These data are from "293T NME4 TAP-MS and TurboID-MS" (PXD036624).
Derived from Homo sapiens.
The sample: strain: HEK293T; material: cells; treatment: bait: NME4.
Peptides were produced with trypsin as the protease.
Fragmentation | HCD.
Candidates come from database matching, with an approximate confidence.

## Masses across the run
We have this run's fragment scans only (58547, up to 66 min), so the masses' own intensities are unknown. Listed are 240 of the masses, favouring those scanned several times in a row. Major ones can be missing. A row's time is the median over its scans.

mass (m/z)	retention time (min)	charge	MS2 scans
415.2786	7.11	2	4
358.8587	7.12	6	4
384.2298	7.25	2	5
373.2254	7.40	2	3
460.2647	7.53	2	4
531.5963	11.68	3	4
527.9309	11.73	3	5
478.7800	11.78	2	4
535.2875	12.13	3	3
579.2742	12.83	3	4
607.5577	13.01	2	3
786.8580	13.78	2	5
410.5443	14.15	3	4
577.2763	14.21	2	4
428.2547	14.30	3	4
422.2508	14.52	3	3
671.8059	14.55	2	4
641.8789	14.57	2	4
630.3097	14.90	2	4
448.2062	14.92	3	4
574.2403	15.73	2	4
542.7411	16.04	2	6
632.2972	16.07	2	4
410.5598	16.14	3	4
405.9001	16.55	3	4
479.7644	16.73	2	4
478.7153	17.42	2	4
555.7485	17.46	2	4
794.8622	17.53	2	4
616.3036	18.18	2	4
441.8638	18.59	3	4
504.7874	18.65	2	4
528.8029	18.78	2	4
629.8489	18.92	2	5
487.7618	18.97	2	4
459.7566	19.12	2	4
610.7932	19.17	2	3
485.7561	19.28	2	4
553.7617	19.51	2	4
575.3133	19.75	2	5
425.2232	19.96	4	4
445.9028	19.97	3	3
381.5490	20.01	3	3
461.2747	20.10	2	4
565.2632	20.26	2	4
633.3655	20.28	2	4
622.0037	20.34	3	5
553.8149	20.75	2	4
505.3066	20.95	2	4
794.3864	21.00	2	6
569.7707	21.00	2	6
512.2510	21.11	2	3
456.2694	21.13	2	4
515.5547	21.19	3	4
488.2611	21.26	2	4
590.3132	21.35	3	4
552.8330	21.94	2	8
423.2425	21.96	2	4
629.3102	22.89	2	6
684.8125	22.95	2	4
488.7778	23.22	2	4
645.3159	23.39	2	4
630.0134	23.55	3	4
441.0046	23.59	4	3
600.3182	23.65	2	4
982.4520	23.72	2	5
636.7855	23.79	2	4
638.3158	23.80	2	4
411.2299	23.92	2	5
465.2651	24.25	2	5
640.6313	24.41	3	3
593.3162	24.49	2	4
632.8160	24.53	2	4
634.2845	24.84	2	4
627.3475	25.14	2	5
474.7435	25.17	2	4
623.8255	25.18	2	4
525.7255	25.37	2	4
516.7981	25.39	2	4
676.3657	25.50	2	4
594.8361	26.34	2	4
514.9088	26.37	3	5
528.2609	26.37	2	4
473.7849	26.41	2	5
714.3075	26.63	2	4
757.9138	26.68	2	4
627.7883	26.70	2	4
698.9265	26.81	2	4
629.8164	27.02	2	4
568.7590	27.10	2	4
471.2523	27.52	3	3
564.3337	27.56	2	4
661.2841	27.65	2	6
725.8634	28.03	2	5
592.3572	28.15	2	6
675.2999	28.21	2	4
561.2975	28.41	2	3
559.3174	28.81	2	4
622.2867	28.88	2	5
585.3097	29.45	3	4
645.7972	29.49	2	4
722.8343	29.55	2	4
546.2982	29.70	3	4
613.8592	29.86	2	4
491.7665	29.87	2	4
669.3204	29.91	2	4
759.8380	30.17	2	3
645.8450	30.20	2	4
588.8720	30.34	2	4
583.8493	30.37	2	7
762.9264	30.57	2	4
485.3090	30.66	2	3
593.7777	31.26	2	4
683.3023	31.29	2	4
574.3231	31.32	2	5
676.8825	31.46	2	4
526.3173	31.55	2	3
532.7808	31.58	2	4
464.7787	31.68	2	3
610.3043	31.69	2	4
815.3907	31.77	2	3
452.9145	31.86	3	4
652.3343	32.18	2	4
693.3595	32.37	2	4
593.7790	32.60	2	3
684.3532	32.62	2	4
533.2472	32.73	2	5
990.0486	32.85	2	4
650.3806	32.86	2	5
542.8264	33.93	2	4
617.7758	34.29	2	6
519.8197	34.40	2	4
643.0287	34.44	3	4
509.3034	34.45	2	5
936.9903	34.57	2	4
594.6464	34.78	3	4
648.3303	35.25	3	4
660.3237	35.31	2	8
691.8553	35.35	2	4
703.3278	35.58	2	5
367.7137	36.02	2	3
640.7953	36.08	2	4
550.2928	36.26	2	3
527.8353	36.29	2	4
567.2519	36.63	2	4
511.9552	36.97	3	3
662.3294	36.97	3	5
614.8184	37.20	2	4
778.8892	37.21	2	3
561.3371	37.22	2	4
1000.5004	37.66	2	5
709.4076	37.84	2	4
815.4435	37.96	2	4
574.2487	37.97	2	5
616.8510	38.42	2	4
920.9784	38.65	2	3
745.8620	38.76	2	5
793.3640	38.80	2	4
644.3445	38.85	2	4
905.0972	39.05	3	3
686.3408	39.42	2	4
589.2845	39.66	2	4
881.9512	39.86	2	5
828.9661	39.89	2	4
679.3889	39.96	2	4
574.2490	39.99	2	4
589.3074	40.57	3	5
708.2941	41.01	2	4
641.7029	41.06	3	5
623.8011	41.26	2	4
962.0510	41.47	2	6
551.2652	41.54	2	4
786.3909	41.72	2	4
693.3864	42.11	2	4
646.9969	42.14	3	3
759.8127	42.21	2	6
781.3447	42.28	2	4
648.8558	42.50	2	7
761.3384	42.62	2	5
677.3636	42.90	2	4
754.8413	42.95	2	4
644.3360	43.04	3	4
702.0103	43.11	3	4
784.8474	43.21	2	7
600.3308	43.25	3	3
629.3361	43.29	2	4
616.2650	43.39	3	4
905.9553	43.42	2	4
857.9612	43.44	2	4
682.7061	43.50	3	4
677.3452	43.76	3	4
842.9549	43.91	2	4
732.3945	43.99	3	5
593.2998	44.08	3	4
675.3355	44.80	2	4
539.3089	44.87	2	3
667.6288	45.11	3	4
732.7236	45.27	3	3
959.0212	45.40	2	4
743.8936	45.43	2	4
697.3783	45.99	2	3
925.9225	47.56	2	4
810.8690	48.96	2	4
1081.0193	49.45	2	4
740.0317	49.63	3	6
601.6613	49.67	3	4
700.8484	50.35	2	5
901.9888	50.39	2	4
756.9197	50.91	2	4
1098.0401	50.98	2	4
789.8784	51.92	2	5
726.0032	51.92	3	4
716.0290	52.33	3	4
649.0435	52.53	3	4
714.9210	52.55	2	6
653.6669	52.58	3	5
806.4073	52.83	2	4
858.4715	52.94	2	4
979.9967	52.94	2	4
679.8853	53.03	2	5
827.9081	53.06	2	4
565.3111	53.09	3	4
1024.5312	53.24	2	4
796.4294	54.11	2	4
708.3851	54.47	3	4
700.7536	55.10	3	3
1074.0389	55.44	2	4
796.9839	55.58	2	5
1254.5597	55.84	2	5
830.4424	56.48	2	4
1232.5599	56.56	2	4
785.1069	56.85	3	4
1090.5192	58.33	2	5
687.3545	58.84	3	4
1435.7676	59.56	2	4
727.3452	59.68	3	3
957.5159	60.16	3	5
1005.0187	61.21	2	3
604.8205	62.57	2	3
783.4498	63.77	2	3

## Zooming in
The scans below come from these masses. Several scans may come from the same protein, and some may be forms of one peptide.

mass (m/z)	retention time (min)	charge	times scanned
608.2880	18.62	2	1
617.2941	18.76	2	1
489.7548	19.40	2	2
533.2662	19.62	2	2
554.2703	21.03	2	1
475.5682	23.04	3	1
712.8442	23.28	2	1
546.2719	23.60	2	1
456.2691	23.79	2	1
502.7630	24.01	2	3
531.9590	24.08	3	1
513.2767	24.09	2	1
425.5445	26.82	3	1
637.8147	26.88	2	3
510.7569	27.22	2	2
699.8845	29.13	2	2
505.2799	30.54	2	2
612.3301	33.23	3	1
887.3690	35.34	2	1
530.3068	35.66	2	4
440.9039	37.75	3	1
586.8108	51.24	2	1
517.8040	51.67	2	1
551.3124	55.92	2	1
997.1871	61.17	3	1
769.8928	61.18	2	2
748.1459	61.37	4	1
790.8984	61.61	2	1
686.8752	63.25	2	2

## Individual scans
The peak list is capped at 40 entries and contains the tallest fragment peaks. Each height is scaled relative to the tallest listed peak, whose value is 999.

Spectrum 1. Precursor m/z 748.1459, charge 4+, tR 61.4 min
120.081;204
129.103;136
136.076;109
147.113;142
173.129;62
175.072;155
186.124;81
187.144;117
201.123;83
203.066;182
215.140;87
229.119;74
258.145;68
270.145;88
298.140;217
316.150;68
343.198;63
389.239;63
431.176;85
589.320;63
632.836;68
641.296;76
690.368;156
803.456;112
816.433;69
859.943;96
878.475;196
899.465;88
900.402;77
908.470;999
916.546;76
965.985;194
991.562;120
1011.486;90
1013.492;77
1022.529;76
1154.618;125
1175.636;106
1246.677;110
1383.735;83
Fragment annotation: 147.113 -> y1 +K, 129.103 -> y1-H2O, 1022.529 -> b10-H2O, 186.124 -> a2, 136.076 -> immonium Y
Top candidate: NVGLDIEAEVPAVKDM(+15.99)LEAGILDTYLGK
Certainty: about even, 60%
Probably co-isolated: TLQYLSQGNVVFK/2 at m/z 748.91, with 215.140 -> b2, 343.198 -> b3, 878.475 -> y8, 991.562 -> y9, 1154.618 -> y10

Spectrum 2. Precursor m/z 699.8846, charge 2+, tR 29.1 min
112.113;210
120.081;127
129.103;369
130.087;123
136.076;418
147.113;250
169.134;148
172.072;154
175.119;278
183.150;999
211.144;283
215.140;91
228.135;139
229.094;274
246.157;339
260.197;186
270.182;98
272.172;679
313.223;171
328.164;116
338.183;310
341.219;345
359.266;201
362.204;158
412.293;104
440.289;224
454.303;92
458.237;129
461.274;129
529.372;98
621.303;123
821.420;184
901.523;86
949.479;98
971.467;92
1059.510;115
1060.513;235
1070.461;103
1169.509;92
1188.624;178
Fragment annotation: 147.113 -> y1 +K, 362.204 -> y4 +TGG, 461.274 -> y5 +V, 1188.624 -> y13, 211.144 -> b2 +(+26.02)-AI, 129.103 -> y1-H2O, 130.087 -> y1-NH3, 821.420 -> b9-H2O, 183.150 -> a2
Top candidate: (+26.02)-AIADTGANVVVTGGK
Certainty: less likely, 35%

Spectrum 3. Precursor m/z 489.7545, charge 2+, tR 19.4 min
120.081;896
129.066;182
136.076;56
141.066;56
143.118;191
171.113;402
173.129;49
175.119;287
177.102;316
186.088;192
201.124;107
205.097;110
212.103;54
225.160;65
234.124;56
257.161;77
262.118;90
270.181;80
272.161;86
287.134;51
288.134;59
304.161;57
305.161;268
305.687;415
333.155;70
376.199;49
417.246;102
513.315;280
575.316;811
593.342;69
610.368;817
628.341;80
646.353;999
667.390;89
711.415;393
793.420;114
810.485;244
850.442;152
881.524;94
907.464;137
Fragment annotation: 175.119 -> y1 +R, 304.161 -> y2 +E, 417.246 -> y3 +L, 575.316 -> y5 +SA, 646.353 -> y6 +A, 793.420 -> y7 +F, 850.442 -> y8 +G, 907.464 -> y9 +G, 129.066 -> b2 +AG, 186.088 -> b3 +G, 333.155 -> b4 +F, 287.134 -> y2-NH3, 628.341 -> y6-H2O, 305.161 -> a4, 177.102 -> internal GF-CO, 205.097 -> internal GF, 262.118 -> internal GGF, 272.161 -> internal SAL, 120.081 -> immonium F
Top candidate: AGGFASALER
Certainty: almost certain, 99%

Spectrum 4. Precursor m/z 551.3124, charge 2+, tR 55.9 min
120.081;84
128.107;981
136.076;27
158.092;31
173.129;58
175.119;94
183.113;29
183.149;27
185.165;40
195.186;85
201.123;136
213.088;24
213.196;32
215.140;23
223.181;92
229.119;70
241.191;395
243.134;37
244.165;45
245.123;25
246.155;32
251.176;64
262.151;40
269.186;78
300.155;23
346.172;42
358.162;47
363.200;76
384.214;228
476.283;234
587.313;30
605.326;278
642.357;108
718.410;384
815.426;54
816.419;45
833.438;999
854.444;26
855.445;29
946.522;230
Fragment annotation: 175.119 -> y1 +R, 262.151 -> y2 +S, 363.200 -> y3 +T, 476.283 -> y4 +L, 605.326 -> y5 +E, 718.410 -> y6 +L, 833.438 -> y7 +D, 946.522 -> y8 +L, 269.186 -> b2 +(+42.01)-LL, 384.214 -> b3 +D, 158.092 -> y1-NH3, 245.123 -> y2-NH3, 346.172 -> y3-NH3, 587.313 -> y5-H2O, 815.426 -> y7-H2O, 816.419 -> y7-NH3, 251.176 -> b2-H2O, 128.107 -> a1, 241.191 -> a2, 201.123 -> internal LD-CO, 215.140 -> internal LT, 229.119 -> internal LD, 243.134 -> internal LE, 358.162 -> internal DLE
Top candidate: (+42.01)-LLDLELTSR
Certainty: highly likely, 85%

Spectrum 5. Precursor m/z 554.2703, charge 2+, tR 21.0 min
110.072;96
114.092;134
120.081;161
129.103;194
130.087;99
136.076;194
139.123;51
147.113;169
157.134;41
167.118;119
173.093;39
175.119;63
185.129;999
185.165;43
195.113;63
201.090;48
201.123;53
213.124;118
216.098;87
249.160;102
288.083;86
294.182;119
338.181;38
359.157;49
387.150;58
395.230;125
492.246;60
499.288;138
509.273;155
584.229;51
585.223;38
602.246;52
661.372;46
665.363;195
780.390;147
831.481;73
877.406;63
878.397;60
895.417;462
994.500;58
Fragment annotation: 147.113 -> y1 +K, 294.182 -> y2 +F, 395.230 -> y3 +T, 509.273 -> y4 +N, 665.363 -> y6 +GV, 780.390 -> y7 +D, 895.417 -> y8 +D, 213.124 -> b2 +(+42.01)-AV, 129.103 -> y1-H2O, 130.087 -> y1-NH3, 492.246 -> y4-NH3, 877.406 -> y8-H2O, 878.397 -> y8-NH3, 195.113 -> b2-H2O, 185.129 -> a2, 216.098 -> internal NT, 288.083 -> internal DDG, 387.150 -> internal VDDG, 120.081 -> immonium F
Top candidate: (+42.01)-AVDDGVNTFK
Certainty: more likely than not, 70%

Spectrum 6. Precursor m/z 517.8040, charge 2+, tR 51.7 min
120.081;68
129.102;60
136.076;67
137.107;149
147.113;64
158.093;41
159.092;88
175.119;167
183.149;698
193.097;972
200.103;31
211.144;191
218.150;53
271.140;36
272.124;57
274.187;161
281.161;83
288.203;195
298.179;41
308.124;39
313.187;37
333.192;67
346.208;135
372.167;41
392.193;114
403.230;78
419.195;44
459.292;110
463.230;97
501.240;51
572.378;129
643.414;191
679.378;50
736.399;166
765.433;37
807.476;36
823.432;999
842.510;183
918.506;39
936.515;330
Fragment annotation: 147.113 -> y1 +K, 218.150 -> y2 +A, 459.292 -> y4 +QL, 572.378 -> y5 +L, 211.144 -> b2 +IP, 463.230 -> b4 +DH, 129.102 -> y1-H2O, 183.149 -> a2, 298.179 -> a3, 313.187 -> internal QLA
Top candidate: IPDHLQLAK
Certainty: almost certain, 98%

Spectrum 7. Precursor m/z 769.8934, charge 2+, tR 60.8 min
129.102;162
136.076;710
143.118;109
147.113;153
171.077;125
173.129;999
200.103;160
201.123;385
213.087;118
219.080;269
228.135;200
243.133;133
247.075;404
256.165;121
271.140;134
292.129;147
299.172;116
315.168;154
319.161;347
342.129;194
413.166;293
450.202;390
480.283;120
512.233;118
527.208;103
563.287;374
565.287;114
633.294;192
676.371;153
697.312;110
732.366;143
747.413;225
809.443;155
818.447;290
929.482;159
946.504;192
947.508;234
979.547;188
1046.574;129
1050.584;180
Fragment annotation: 147.113 -> y1 +K, 480.283 -> y4 +YLG, 809.443 -> y7 +LDT, 979.547 -> y9 +GI, 1050.584 -> y10 +A, 247.075 -> b2 +DM, 129.102 -> y1-H2O, 219.080 -> a2, 136.076 -> immonium Y
Top candidate: DMLEAGILDTYLGK
Certainty: highly likely, 90%
Probably co-isolated: SINPDEAVAYGAAVQAAILMGDK/3 at m/z 768.72, with 201.123 -> b2, 315.168 -> b3, 319.161 -> y3, 450.202 -> y4, 563.287 -> y5, 676.371 -> y6, 747.413 -> y7, 818.447 -> y8, 946.504 -> y9

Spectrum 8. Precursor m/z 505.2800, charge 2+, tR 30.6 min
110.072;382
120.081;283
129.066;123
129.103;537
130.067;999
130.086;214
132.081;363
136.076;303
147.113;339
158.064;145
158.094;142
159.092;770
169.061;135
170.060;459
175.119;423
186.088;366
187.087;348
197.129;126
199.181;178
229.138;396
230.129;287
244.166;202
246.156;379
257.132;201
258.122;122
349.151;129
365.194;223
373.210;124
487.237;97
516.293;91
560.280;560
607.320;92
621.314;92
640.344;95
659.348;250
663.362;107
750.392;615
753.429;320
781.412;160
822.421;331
Fragment annotation: 147.113 -> y1 +K, 640.344 -> y5, 753.429 -> y6 +I, 158.064 -> b1 +(+26.02)-M, 257.132 -> b2 +V, 621.314 -> b5 +INH, 129.103 -> y1-H2O, 130.086 -> y1-NH3, 130.067 -> a1, 229.138 -> a2, 365.194 -> internal INH, 110.072 -> immonium H
Top candidate: (+26.02)-MVINHLEK
Certainty: more likely than not, 80%

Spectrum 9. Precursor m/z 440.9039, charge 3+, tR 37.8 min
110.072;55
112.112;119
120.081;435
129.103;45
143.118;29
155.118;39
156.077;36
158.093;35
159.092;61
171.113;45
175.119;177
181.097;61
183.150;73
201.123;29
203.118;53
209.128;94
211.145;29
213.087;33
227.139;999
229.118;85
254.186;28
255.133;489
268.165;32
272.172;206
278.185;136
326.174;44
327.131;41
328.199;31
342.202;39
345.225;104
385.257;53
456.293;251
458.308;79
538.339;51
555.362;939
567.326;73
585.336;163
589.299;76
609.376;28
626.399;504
Fragment annotation: 175.119 -> y1 +R, 272.172 -> y2 +P, 385.257 -> y3 +I, 456.293 -> y4 +A, 585.336 -> y5 +E, 171.113 -> b1 +(+42.01)-K, 589.299 -> b5, 158.093 -> y1-NH3, 567.326 -> y5-H2O, 143.118 -> a1, 120.081 -> immonium F
Top candidate: (+42.01)-KFAEAFEAIPR
Certainty: more likely than not, 70%

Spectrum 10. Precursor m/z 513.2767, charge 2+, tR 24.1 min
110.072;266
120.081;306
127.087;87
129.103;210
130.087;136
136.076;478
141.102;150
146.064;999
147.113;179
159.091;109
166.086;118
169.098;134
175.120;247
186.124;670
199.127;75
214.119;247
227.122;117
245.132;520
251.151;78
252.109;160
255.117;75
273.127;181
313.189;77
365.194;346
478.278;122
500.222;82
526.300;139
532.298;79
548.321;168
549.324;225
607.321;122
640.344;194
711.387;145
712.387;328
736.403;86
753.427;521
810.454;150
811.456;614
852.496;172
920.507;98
Fragment annotation: 147.113 -> y1 +K, 526.300 -> y4 +HLE, 640.344 -> y5 +N, 753.427 -> y6 +I, 852.496 -> y7 +V, 273.127 -> b2 +(+26.02)-M(+15.99)V, 129.103 -> y1-H2O, 130.087 -> y1-NH3, 736.403 -> y6-NH3, 255.117 -> b2-H2O, 146.064 -> a1, 245.132 -> a2, 365.194 -> internal INH, 478.278 -> internal INHL, 110.072 -> immonium H
Top candidate: (+26.02)-M(+15.99)VINHLEK
Certainty: highly likely, 90%

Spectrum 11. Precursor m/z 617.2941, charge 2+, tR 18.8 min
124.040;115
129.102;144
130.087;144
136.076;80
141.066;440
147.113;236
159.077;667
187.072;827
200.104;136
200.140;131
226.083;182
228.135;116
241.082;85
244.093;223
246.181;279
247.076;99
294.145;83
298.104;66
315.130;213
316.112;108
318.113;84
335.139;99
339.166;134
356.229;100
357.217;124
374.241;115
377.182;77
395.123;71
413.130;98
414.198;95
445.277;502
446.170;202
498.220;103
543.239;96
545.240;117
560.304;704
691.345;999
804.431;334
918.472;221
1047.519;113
Fragment annotation: 147.113 -> y1 +K, 246.181 -> y2 +V, 374.241 -> y3 +Q, 445.277 -> y4 +A, 560.304 -> y5 +D, 691.345 -> y6 +M, 804.431 -> y7 +L, 918.472 -> y8 +N, 1047.519 -> y9 +E, 187.072 -> b2 +GE, 316.112 -> b3 +E, 543.239 -> b5 +NL, 129.102 -> y1-H2O, 130.087 -> y1-NH3, 356.229 -> y3-H2O, 357.217 -> y3-NH3, 298.104 -> b3-H2O, 413.130 -> b4-NH3, 159.077 -> a2, 200.104 -> internal AQ, 200.140 -> internal NL-CO, 226.083 -> internal EN-H2O, 228.135 -> internal NL, 244.093 -> internal EN, 247.076 -> internal MD, 315.130 -> internal DAQ, 318.113 -> internal MDA, 414.198 -> internal DAQV, 446.170 -> internal MDAQ
Top candidate: GEENLMDAQVK
Certainty: almost certain, 99%

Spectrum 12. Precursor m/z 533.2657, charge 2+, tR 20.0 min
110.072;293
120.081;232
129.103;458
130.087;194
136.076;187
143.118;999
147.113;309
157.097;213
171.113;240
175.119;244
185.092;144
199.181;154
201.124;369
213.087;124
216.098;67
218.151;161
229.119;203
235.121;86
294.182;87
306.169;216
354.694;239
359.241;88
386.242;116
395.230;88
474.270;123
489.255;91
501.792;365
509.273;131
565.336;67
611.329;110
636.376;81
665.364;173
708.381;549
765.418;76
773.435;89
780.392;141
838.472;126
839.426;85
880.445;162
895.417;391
Fragment annotation: 147.113 -> y1 +K, 294.182 -> y2 +F, 395.230 -> y3 +T, 509.273 -> y4 +N, 665.364 -> y6 +GV, 780.392 -> y7 +D, 895.417 -> y8 +D, 171.113 -> b2 +AV, 129.103 -> y1-H2O, 130.087 -> y1-NH3, 143.118 -> a2, 120.081 -> immonium F
Top candidate: AVDDGVNTFK
Certainty: almost certain, 99%

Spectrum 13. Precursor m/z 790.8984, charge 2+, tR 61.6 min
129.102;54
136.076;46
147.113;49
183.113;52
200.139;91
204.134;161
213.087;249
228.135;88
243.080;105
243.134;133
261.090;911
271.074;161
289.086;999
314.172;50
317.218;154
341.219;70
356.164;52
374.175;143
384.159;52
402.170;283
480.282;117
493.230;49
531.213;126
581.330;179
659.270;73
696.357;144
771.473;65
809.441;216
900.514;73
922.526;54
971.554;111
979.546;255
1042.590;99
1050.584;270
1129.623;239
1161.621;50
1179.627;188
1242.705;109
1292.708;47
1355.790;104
Compared with scan 7, this peptide measures about 42.01 Da heavier. Recurring here: scan 7's y1, y4, y7, y9 and y10. Moved by the same mass: that scan's b2 to 289.086.
Fragment annotation: 147.113 -> y1 +K, 204.134 -> y2 +G, 317.218 -> y3 +L, 480.282 -> y4 +Y, 581.330 -> y5 +T, 696.357 -> y6 +D, 809.441 -> y7 +L, 922.526 -> y8 +I, 979.546 -> y9 +G, 1050.584 -> y10 +A, 1179.627 -> y11 +E, 1292.708 -> y12 +L, 289.086 -> b2 +(+26.02)-DM(+15.99), 402.170 -> b3 +L, 531.213 -> b4 +E, 659.270 -> b6 +AG, 129.102 -> y1-H2O, 1161.621 -> y11-H2O, 271.074 -> b2-H2O, 384.159 -> b3-H2O, 261.090 -> a2, 374.175 -> a3, 243.134 -> internal LE, 314.172 -> internal LEA, 493.230 -> internal LDTY, 136.076 -> immonium Y
Top candidate: (+26.02)-DM(+15.99)LEAGILDTYLGK
Certainty: highly likely, 85%

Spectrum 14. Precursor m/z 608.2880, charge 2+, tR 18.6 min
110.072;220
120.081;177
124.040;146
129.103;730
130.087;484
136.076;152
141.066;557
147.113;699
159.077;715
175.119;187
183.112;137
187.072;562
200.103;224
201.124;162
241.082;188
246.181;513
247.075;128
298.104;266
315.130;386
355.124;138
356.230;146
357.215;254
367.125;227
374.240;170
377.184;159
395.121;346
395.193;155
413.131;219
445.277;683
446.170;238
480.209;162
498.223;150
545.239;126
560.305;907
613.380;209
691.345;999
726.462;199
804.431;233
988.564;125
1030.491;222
Against scan 11, the neutral mass is about 18.01 Da lighter. Recurring here: that scan's b2, y1, y2, y3, y4, y5, y6 and y7. Shifted by that mass: that scan's b3 to 298.104.
Fragment annotation: 147.113 -> y1 +K, 246.181 -> y2 +V, 374.240 -> y3 +Q, 445.277 -> y4 +A, 560.305 -> y5 +D, 691.345 -> y6 +M, 804.431 -> y7 +L, 187.072 -> b2 +GE, 298.104 -> b3 +E(-18.01), 129.103 -> y1-H2O, 130.087 -> y1-NH3, 356.230 -> y3-H2O, 357.215 -> y3-NH3, 395.121 -> b4-NH3, 159.077 -> a2, 200.103 -> internal AQ, 241.082 -> internal EE(-18.01), 247.075 -> internal MD, 315.130 -> internal DAQ, 355.124 -> internal EE(-18.01)N, 446.170 -> internal MDAQ
Top candidate: GEE(-18.01)NLMDAQVK
Certainty: highly likely, 85%

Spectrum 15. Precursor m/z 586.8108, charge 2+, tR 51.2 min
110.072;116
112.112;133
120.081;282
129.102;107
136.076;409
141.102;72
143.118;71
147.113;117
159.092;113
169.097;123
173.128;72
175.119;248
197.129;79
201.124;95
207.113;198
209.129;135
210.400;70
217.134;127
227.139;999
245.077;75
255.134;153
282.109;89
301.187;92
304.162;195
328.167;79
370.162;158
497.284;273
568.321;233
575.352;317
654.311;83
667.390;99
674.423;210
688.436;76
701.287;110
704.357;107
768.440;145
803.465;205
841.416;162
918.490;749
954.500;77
Fragment annotation: 175.119 -> y1 +R, 575.352 -> y5, 674.423 -> y6 +V, 803.465 -> y7 +E, 918.490 -> y8 +D, 255.134 -> b2 +(+26.02)-DI, 370.162 -> b3 +D, 227.139 -> a2, 173.128 -> internal SL-CO, 201.124 -> internal SL, 245.077 -> internal DE
Top candidate: (+26.02)-DIDEVSSLLR
Certainty: more likely than not, 80%

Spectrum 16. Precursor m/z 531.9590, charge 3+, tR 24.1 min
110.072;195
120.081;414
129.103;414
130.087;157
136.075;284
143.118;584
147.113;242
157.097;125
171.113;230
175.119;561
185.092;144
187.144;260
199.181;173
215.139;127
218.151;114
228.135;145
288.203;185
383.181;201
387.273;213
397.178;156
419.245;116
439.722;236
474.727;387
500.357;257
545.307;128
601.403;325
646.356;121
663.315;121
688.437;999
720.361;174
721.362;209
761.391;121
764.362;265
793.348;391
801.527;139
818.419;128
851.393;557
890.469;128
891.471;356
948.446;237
Fragment annotation: 175.119 -> y1 +R, 288.203 -> y2 +L, 387.273 -> y3 +V, 500.357 -> y4 +I, 601.403 -> y5 +T, 688.437 -> y6 +S, 801.527 -> y7 +I, 793.348 -> b7, 397.178 -> b7^2, 110.072 -> immonium H
Top candidate: (+26.02)-HEKEDGAISTIVLR
Certainty: more likely than not, 80%

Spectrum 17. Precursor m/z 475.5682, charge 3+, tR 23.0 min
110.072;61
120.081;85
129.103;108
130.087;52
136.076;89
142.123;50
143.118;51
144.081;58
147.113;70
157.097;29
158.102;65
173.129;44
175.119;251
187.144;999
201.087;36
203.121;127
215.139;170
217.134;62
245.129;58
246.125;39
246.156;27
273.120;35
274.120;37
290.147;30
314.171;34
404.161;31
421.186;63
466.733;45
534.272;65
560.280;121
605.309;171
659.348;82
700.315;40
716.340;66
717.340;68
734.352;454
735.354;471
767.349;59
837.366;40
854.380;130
Fragment annotation: 147.113 -> y1 +K, 700.315 -> y6, 837.366 -> y7 +H, 129.103 -> y1-H2O, 130.087 -> y1-NH3, 466.733 -> y8-H2O^2, 203.121 -> a2, 110.072 -> immonium H, 120.081 -> immonium F, 136.076 -> immonium Y
Top candidate: MVPFLHSDSTYK
Certainty: highly likely, 90%
Probably co-isolated: TIEALMDR/2 at m/z 474.75, with 175.119 -> y1, 215.139 -> b2, 290.147 -> y2, 421.186 -> y3, 534.272 -> y4, 605.309 -> y5, 659.348 -> b6, 734.352 -> y6

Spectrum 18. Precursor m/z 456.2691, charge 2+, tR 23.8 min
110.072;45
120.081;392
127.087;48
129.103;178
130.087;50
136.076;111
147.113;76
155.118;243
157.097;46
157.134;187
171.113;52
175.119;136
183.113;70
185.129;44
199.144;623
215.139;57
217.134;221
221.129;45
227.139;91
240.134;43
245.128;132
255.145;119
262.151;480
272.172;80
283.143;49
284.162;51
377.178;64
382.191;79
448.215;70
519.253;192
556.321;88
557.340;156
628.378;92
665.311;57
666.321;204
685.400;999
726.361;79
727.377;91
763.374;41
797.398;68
Fragment annotation: 175.119 -> y1 +R, 272.172 -> y2 +P, 557.340 -> y5 +TAL, 628.378 -> y6 +A, 685.400 -> y7 +G, 227.139 -> b2 +(+26.02)-TV, 284.162 -> b3 +G, 255.145 -> y2-NH3, 199.144 -> a2
Top candidate: (+26.02)-TVGATALPR
Certainty: more likely than not, 80%

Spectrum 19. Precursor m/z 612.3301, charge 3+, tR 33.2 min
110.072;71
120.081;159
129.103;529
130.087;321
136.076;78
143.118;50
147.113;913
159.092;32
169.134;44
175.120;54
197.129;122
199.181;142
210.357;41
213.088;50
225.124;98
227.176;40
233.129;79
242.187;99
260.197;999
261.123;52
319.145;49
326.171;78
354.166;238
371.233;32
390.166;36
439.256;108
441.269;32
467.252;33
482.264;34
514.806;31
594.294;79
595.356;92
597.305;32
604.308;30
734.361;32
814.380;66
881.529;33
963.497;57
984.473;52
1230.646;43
Fragment annotation: 147.113 -> y1 +K, 197.129 -> y3^2 +VF, 597.305 -> y5 +GM(+15.99), 734.361 -> y6 +H, 604.308 -> y11^2, 227.176 -> b2 +IL, 371.233 -> b4 +GS, 129.103 -> y1-H2O, 130.087 -> y1-NH3, 1230.646 -> y12-CH4SO, 199.181 -> a2, 110.072 -> immonium H, 120.081 -> immonium F
Top candidate: ILGSGISSSSVLHGM(+15.99)VFK
Certainty: highly likely, 90%

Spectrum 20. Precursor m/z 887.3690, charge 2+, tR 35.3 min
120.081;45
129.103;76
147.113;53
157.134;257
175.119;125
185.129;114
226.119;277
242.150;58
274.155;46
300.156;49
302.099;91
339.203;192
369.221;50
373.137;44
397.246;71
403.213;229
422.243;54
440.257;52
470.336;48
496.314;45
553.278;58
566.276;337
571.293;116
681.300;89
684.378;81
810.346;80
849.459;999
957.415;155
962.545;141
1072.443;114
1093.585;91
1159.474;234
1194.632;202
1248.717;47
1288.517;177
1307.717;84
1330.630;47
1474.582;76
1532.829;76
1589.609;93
Fragment annotation: 175.119 -> y1 +R, 403.213 -> y3 +PM, 566.276 -> y4 +Y, 681.300 -> y5 +D, 810.346 -> y6 +E, 957.415 -> y7 +F, 1072.443 -> y8 +D, 1159.474 -> y9 +S, 1288.517 -> y10 +E, 1474.582 -> y12 +GE, 1589.609 -> y13 +D, 185.129 -> b2 +AL, 300.156 -> b3 +D, 157.134 -> a2, 302.099 -> internal DGE, 120.081 -> immonium F
Top candidate: ALDGEESDFEDYPMR
Certainty: almost certain, 99%
Probably co-isolated: LQPQITMIPPSAQPPR/2 at m/z 887.49, with 242.150 -> b2, 339.203 -> b3, 849.459 -> y8, 962.545 -> y9, 1093.585 -> y10, 1194.632 -> y11, 1307.717 -> y12, 1532.829 -> y14

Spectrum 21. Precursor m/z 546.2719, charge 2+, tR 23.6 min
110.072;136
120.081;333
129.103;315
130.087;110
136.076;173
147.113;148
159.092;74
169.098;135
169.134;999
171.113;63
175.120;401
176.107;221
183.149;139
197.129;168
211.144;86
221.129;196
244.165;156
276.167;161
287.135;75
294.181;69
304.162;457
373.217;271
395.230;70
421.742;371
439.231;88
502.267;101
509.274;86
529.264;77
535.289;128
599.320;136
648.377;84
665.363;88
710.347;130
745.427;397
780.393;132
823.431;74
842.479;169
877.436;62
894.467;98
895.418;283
Relative to scan 12, this peptide measures about 26.01 Da heavier. Shared peaks include scan 12's y1, y2, y3, y4, y6, y7 and y8. Shifted by that mass: that scan's b2 to 197.129.
Fragment annotation: 147.113 -> y1 +K, 294.181 -> y2 +F, 395.230 -> y3 +T, 509.274 -> y4 +N, 665.363 -> y6 +GV, 780.393 -> y7 +D, 895.418 -> y8 +D, 197.129 -> b2 +(+26.02)-AV, 129.103 -> y1-H2O, 130.087 -> y1-NH3, 169.134 -> a2, 120.081 -> immonium F
Top candidate: (+26.02)-AVDDGVNTFK
Certainty: more likely than not, 80%

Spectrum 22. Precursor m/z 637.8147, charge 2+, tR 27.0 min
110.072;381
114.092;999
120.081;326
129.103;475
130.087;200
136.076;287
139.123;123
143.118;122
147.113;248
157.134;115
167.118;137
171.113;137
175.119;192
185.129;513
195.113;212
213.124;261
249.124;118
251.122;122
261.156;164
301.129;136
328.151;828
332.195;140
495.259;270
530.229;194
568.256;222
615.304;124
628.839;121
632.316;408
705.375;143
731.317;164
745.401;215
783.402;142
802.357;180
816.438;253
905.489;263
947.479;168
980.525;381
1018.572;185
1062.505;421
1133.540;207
Fragment annotation: 147.113 -> y1 +K, 261.156 -> y2 +N, 332.195 -> y3 +A, 495.259 -> y4 +Y, 632.316 -> y5 +H, 745.401 -> y6 +L, 816.438 -> y7 +A, 947.479 -> y8 +M, 1062.505 -> y9 +D, 1133.540 -> y10 +A, 213.124 -> b2 +(+42.01)-VA, 328.151 -> b3 +D, 530.229 -> b5 +MA, 129.103 -> y1-H2O, 130.087 -> y1-NH3, 195.113 -> b2-H2O, 114.092 -> a1, 185.129 -> a2, 301.129 -> internal HY, 110.072 -> immonium H, 136.076 -> immonium Y
Top candidate: (+42.01)-VADMALHYANK
Certainty: highly likely, 85%

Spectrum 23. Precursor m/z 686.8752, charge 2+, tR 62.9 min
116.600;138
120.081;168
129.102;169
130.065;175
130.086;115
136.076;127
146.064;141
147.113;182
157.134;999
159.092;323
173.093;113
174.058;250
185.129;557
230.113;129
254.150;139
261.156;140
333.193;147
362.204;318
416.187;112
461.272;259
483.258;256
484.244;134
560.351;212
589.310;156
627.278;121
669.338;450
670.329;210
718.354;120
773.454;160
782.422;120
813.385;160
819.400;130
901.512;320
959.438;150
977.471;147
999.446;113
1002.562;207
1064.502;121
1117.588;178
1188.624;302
Fragment annotation: 147.113 -> y1 +K, 261.156 -> y3 +GG, 362.204 -> y4 +T, 461.272 -> y5 +V, 773.454 -> y8 +NVV, 901.512 -> y10 +GA, 1002.562 -> y11 +T, 1117.588 -> y12 +D, 1188.624 -> y13 +A, 185.129 -> b2 +AI, 129.102 -> y1-H2O, 130.086 -> y1-NH3, 157.134 -> a2, 230.113 -> internal TGA
Top candidate: AIADTGANVVVTGGK
Certainty: almost certain, 99%

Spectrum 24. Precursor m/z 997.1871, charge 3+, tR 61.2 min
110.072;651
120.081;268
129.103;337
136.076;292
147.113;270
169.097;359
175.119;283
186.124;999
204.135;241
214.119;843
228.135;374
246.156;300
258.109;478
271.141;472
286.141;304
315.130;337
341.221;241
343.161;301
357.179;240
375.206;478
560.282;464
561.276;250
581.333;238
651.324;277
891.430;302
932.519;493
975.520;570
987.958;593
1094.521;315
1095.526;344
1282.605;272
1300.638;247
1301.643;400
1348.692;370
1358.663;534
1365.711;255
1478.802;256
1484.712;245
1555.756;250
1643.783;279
Relative to scan 13, this peptide measures about 1408.76 Da heavier. Recurring here: that scan's y1, y2 and y5.
Fragment annotation: 147.113 -> y1 +K, 204.135 -> y2 +G, 581.333 -> y5 +TYL, 975.520 -> y18^2, 214.119 -> b2 +NV, 271.141 -> b3 +G, 129.103 -> y1-H2O, 186.124 -> a2, 258.109 -> internal EAG, 286.141 -> internal GLD, 136.076 -> immonium Y
Top candidate: NVGLDIEAEVPAVKDM(+15.99)LEAGILDTYLGK
Certainty: about even, 60%

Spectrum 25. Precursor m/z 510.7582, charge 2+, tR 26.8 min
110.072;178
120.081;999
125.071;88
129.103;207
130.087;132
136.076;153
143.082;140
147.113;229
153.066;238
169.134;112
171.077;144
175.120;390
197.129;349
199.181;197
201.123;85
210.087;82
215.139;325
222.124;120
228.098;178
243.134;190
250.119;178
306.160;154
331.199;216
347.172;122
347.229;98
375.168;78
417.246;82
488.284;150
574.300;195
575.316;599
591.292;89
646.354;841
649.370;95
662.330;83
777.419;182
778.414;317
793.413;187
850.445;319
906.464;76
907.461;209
Against scan 3, the neutral mass is about 42.01 Da heavier. The peaks in common include that scan's y1, y3, y5, y6, y8 and y9. Shifted by that mass: scan 3's b2 to 171.077, b3 to 228.098, b4 to 375.168.
Fragment annotation: 175.120 -> y1 +R, 417.246 -> y3 +LE, 488.284 -> y4 +A, 575.316 -> y5 +S, 646.354 -> y6 +A, 850.445 -> y8 +GF, 907.461 -> y9 +G, 171.077 -> b2 +(+42.01)-AG, 228.098 -> b3 +G, 375.168 -> b4 +F, 153.066 -> b2-H2O, 210.087 -> b3-H2O, 143.082 -> a2, 347.172 -> a4, 215.139 -> internal LE-CO, 243.134 -> internal LE, 120.081 -> immonium F
Top candidate: (+42.01)-AGGFASALER
Certainty: highly likely, 85%

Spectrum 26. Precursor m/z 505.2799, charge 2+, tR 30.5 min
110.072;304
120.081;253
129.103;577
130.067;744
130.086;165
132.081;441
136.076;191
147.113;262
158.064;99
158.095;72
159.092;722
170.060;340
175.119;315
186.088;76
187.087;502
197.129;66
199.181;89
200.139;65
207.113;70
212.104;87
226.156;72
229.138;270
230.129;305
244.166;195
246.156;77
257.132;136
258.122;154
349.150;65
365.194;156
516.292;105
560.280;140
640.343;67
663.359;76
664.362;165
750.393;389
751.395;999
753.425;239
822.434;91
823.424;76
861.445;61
Against scan 10, this peptide measures about 15.99 Da lighter. Recurring here: scan 10's y1, y5 and y6. Shifted by that mass: that scan's b2 to 257.132.
Fragment annotation: 147.113 -> y1 +K, 640.343 -> y5, 753.425 -> y6 +I, 158.064 -> b1 +(+26.02)-M, 257.132 -> b2 +V, 129.103 -> y1-H2O, 130.086 -> y1-NH3, 130.067 -> a1, 229.138 -> a2, 365.194 -> internal INH, 110.072 -> immonium H
Top candidate: (+26.02)-MVINHLEK
Certainty: about even, 55%

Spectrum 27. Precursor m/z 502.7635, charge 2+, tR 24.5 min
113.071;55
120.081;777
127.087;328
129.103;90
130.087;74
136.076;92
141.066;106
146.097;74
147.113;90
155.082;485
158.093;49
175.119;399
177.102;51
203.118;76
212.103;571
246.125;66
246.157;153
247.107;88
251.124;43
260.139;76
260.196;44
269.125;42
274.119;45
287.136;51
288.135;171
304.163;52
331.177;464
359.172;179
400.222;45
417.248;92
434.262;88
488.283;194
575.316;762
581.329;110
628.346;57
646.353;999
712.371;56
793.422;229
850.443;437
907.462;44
Against scan 3, the neutral mass is about 26.02 Da heavier. Shared peaks include that scan's y1, y2, y3, y5, y6, y7, y8 and y9. Moved by the same mass: scan 3's b2 to 155.082, b3 to 212.103, b4 to 359.172.
Fragment annotation: 175.119 -> y1 +R, 304.163 -> y2 +E, 417.248 -> y3 +L, 488.283 -> y4 +A, 575.316 -> y5 +S, 646.353 -> y6 +A, 793.422 -> y7 +F, 850.443 -> y8 +G, 907.462 -> y9 +G, 155.082 -> b2 +(+26.02)-AG, 212.103 -> b3 +G, 359.172 -> b4 +F, 158.093 -> y1-NH3, 287.136 -> y2-NH3, 400.222 -> y3-NH3, 628.346 -> y6-H2O, 127.087 -> a2, 331.177 -> a4, 120.081 -> immonium F
Top candidate: (+26.02)-AGGFASALER
Certainty: highly likely, 90%

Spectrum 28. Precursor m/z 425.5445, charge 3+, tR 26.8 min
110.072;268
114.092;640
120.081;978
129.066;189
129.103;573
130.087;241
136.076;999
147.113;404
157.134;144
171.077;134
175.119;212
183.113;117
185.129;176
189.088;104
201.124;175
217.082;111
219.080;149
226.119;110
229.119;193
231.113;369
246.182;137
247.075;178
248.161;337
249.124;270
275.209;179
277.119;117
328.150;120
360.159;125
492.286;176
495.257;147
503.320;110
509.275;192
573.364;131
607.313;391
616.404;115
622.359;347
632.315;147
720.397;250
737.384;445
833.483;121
Fragment annotation: 147.113 -> y1 +K, 495.257 -> y4 +YAN, 632.315 -> y5 +H, 328.150 -> b3 +(+42.01)-VAD, 129.103 -> y1-H2O, 130.087 -> y1-NH3, 114.092 -> a1, 185.129 -> a2, 110.072 -> immonium H, 136.076 -> immonium Y
Top candidate: (+42.01)-VADMALHYANK
Certainty: less likely, 35%

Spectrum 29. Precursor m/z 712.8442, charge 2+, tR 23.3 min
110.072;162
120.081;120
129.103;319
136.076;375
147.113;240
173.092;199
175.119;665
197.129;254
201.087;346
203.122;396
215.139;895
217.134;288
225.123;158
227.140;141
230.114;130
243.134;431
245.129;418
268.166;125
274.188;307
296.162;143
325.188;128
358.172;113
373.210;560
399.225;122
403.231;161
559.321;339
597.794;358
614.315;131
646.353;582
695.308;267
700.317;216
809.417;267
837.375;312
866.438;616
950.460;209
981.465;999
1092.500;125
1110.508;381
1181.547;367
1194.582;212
Same neutral mass as scan 17, in a different charge state and at about the same time. Shared peaks include scan 17's y1, y6 and y7.
Fragment annotation: 147.113 -> y1 +K, 700.317 -> y6, 837.375 -> y7 +H, 950.460 -> y8 +L, 1194.582 -> y10 +PF, 597.794 -> y10^2, 129.103 -> y1-H2O, 203.122 -> a2, 110.072 -> immonium H, 120.081 -> immonium F, 136.076 -> immonium Y
Top candidate: MVPFLHSDSTYK
Certainty: highly likely, 90%
Probably co-isolated: ELAEDGYSGVEVR/2 at m/z 712.34, with 175.119 -> y1, 243.134 -> b2, 274.188 -> y2, 403.231 -> y3, 559.321 -> y5, 646.353 -> y6, 809.417 -> y7, 866.438 -> y8, 981.465 -> y9, 1110.508 -> y10, 1181.547 -> y11

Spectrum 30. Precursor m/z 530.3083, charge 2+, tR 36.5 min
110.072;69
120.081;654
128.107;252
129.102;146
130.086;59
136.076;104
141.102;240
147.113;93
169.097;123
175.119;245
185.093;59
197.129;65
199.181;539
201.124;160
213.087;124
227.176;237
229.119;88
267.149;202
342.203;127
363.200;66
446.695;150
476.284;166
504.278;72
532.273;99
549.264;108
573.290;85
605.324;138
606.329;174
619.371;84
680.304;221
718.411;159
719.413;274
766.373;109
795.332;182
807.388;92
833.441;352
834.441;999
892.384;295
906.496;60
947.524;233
Compared with scan 4, the neutral mass is about 42.01 Da lighter. Recurring here: that scan's y1, y3, y4, y5, y6 and y7. Moved by the same mass: scan 4's b2 to 227.176, b3 to 342.203.
Fragment annotation: 175.119 -> y1 +R, 363.200 -> y3 +TS, 476.284 -> y4 +L, 605.324 -> y5 +E, 718.411 -> y6 +L, 833.441 -> y7 +D, 227.176 -> b2 +LL, 342.203 -> b3 +D, 199.181 -> a2
Top candidate: LLDLELTSR
Certainty: almost certain, 99%

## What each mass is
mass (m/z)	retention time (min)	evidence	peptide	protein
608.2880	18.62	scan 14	GEE(-18.01)NLMDAQVK	CCT8
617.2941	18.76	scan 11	GEENLMDAQVK	CCT8
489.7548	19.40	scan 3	AGGFASALER	MRPS28
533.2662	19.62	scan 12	AVDDGVNTFK	CCT8
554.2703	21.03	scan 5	(+42.01)-AVDDGVNTFK (uncertain)	CCT8, if the peptide is right
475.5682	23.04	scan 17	MVPFLHSDSTYK	TRMT11
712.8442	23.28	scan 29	MVPFLHSDSTYK	TRMT11
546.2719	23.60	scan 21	(+26.02)-AVDDGVNTFK (uncertain)	CCT8, if the peptide is right
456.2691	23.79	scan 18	(+26.02)-TVGATALPR (uncertain)	CCT8, if the peptide is right
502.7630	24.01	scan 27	(+26.02)-AGGFASALER	MRPS28
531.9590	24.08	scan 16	(+26.02)-HEKEDGAISTIVLR (uncertain)	CCT8, if the peptide is right
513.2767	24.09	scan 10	(+26.02)-M(+15.99)VINHLEK	CCT8
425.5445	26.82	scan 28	(+42.01)-VADMALHYANK (only a guess)	CCT8, if the peptide is right
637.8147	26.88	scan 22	(+42.01)-VADMALHYANK	CCT8
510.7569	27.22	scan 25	(+42.01)-AGGFASALER	MRPS28
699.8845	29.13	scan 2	(+26.02)-AIADTGANVVVTGGK (only a guess)	CCT8, if the peptide is right
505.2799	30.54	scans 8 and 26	(+26.02)-MVINHLEK (uncertain)	CCT8, if the peptide is right
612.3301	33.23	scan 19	ILGSGISSSSVLHGM(+15.99)VFK	CCT8
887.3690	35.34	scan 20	ALDGEESDFEDYPMR	SKA3
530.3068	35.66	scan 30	LLDLELTSR	MRPS28
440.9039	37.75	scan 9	(+42.01)-KFAEAFEAIPR (uncertain)	CCT8, if the peptide is right
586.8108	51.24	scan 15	(+26.02)-DIDEVSSLLR (uncertain)	CCT8, if the peptide is right
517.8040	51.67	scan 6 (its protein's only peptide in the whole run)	IPDHLQLAK	CDON (rests on one peptide)
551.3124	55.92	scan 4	(+42.01)-LLDLELTSR	MRPS28
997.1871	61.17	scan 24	NVGLDIEAEVPAVKDM(+15.99)LEAGILDTYLGK (uncertain)	CCT8, if the peptide is right
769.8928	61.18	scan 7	DMLEAGILDTYLGK	CCT8
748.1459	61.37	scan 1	NVGLDIEAEVPAVKDM(+15.99)LEAGILDTYLGK (uncertain)	CCT8, if the peptide is right
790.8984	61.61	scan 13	(+26.02)-DM(+15.99)LEAGILDTYLGK	CCT8
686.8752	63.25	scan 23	AIADTGANVVVTGGK	CCT8

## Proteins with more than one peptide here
- Scans 3, 4, 25, 27 and 30: 2 peptides of Small ribosomal subunit protein bS1m (MRPS28, Q9Y2Q9). These scans cover residues 49-58 and 144-152 of its 187 residues.
- Scans 7, 10, 11, 12, 13, 14, 19, 22 and 23: 7 peptides of T-complex protein 1 subunit theta (CCT8, P50990). These scans cover residues 55-62, 207-224, 271-307, 391-400 and 491-504 of its 548 residues. Scans 1, 2, 5, 8, 9, 15, 16, 18, 21, 24, 26 and 28 may belong here too.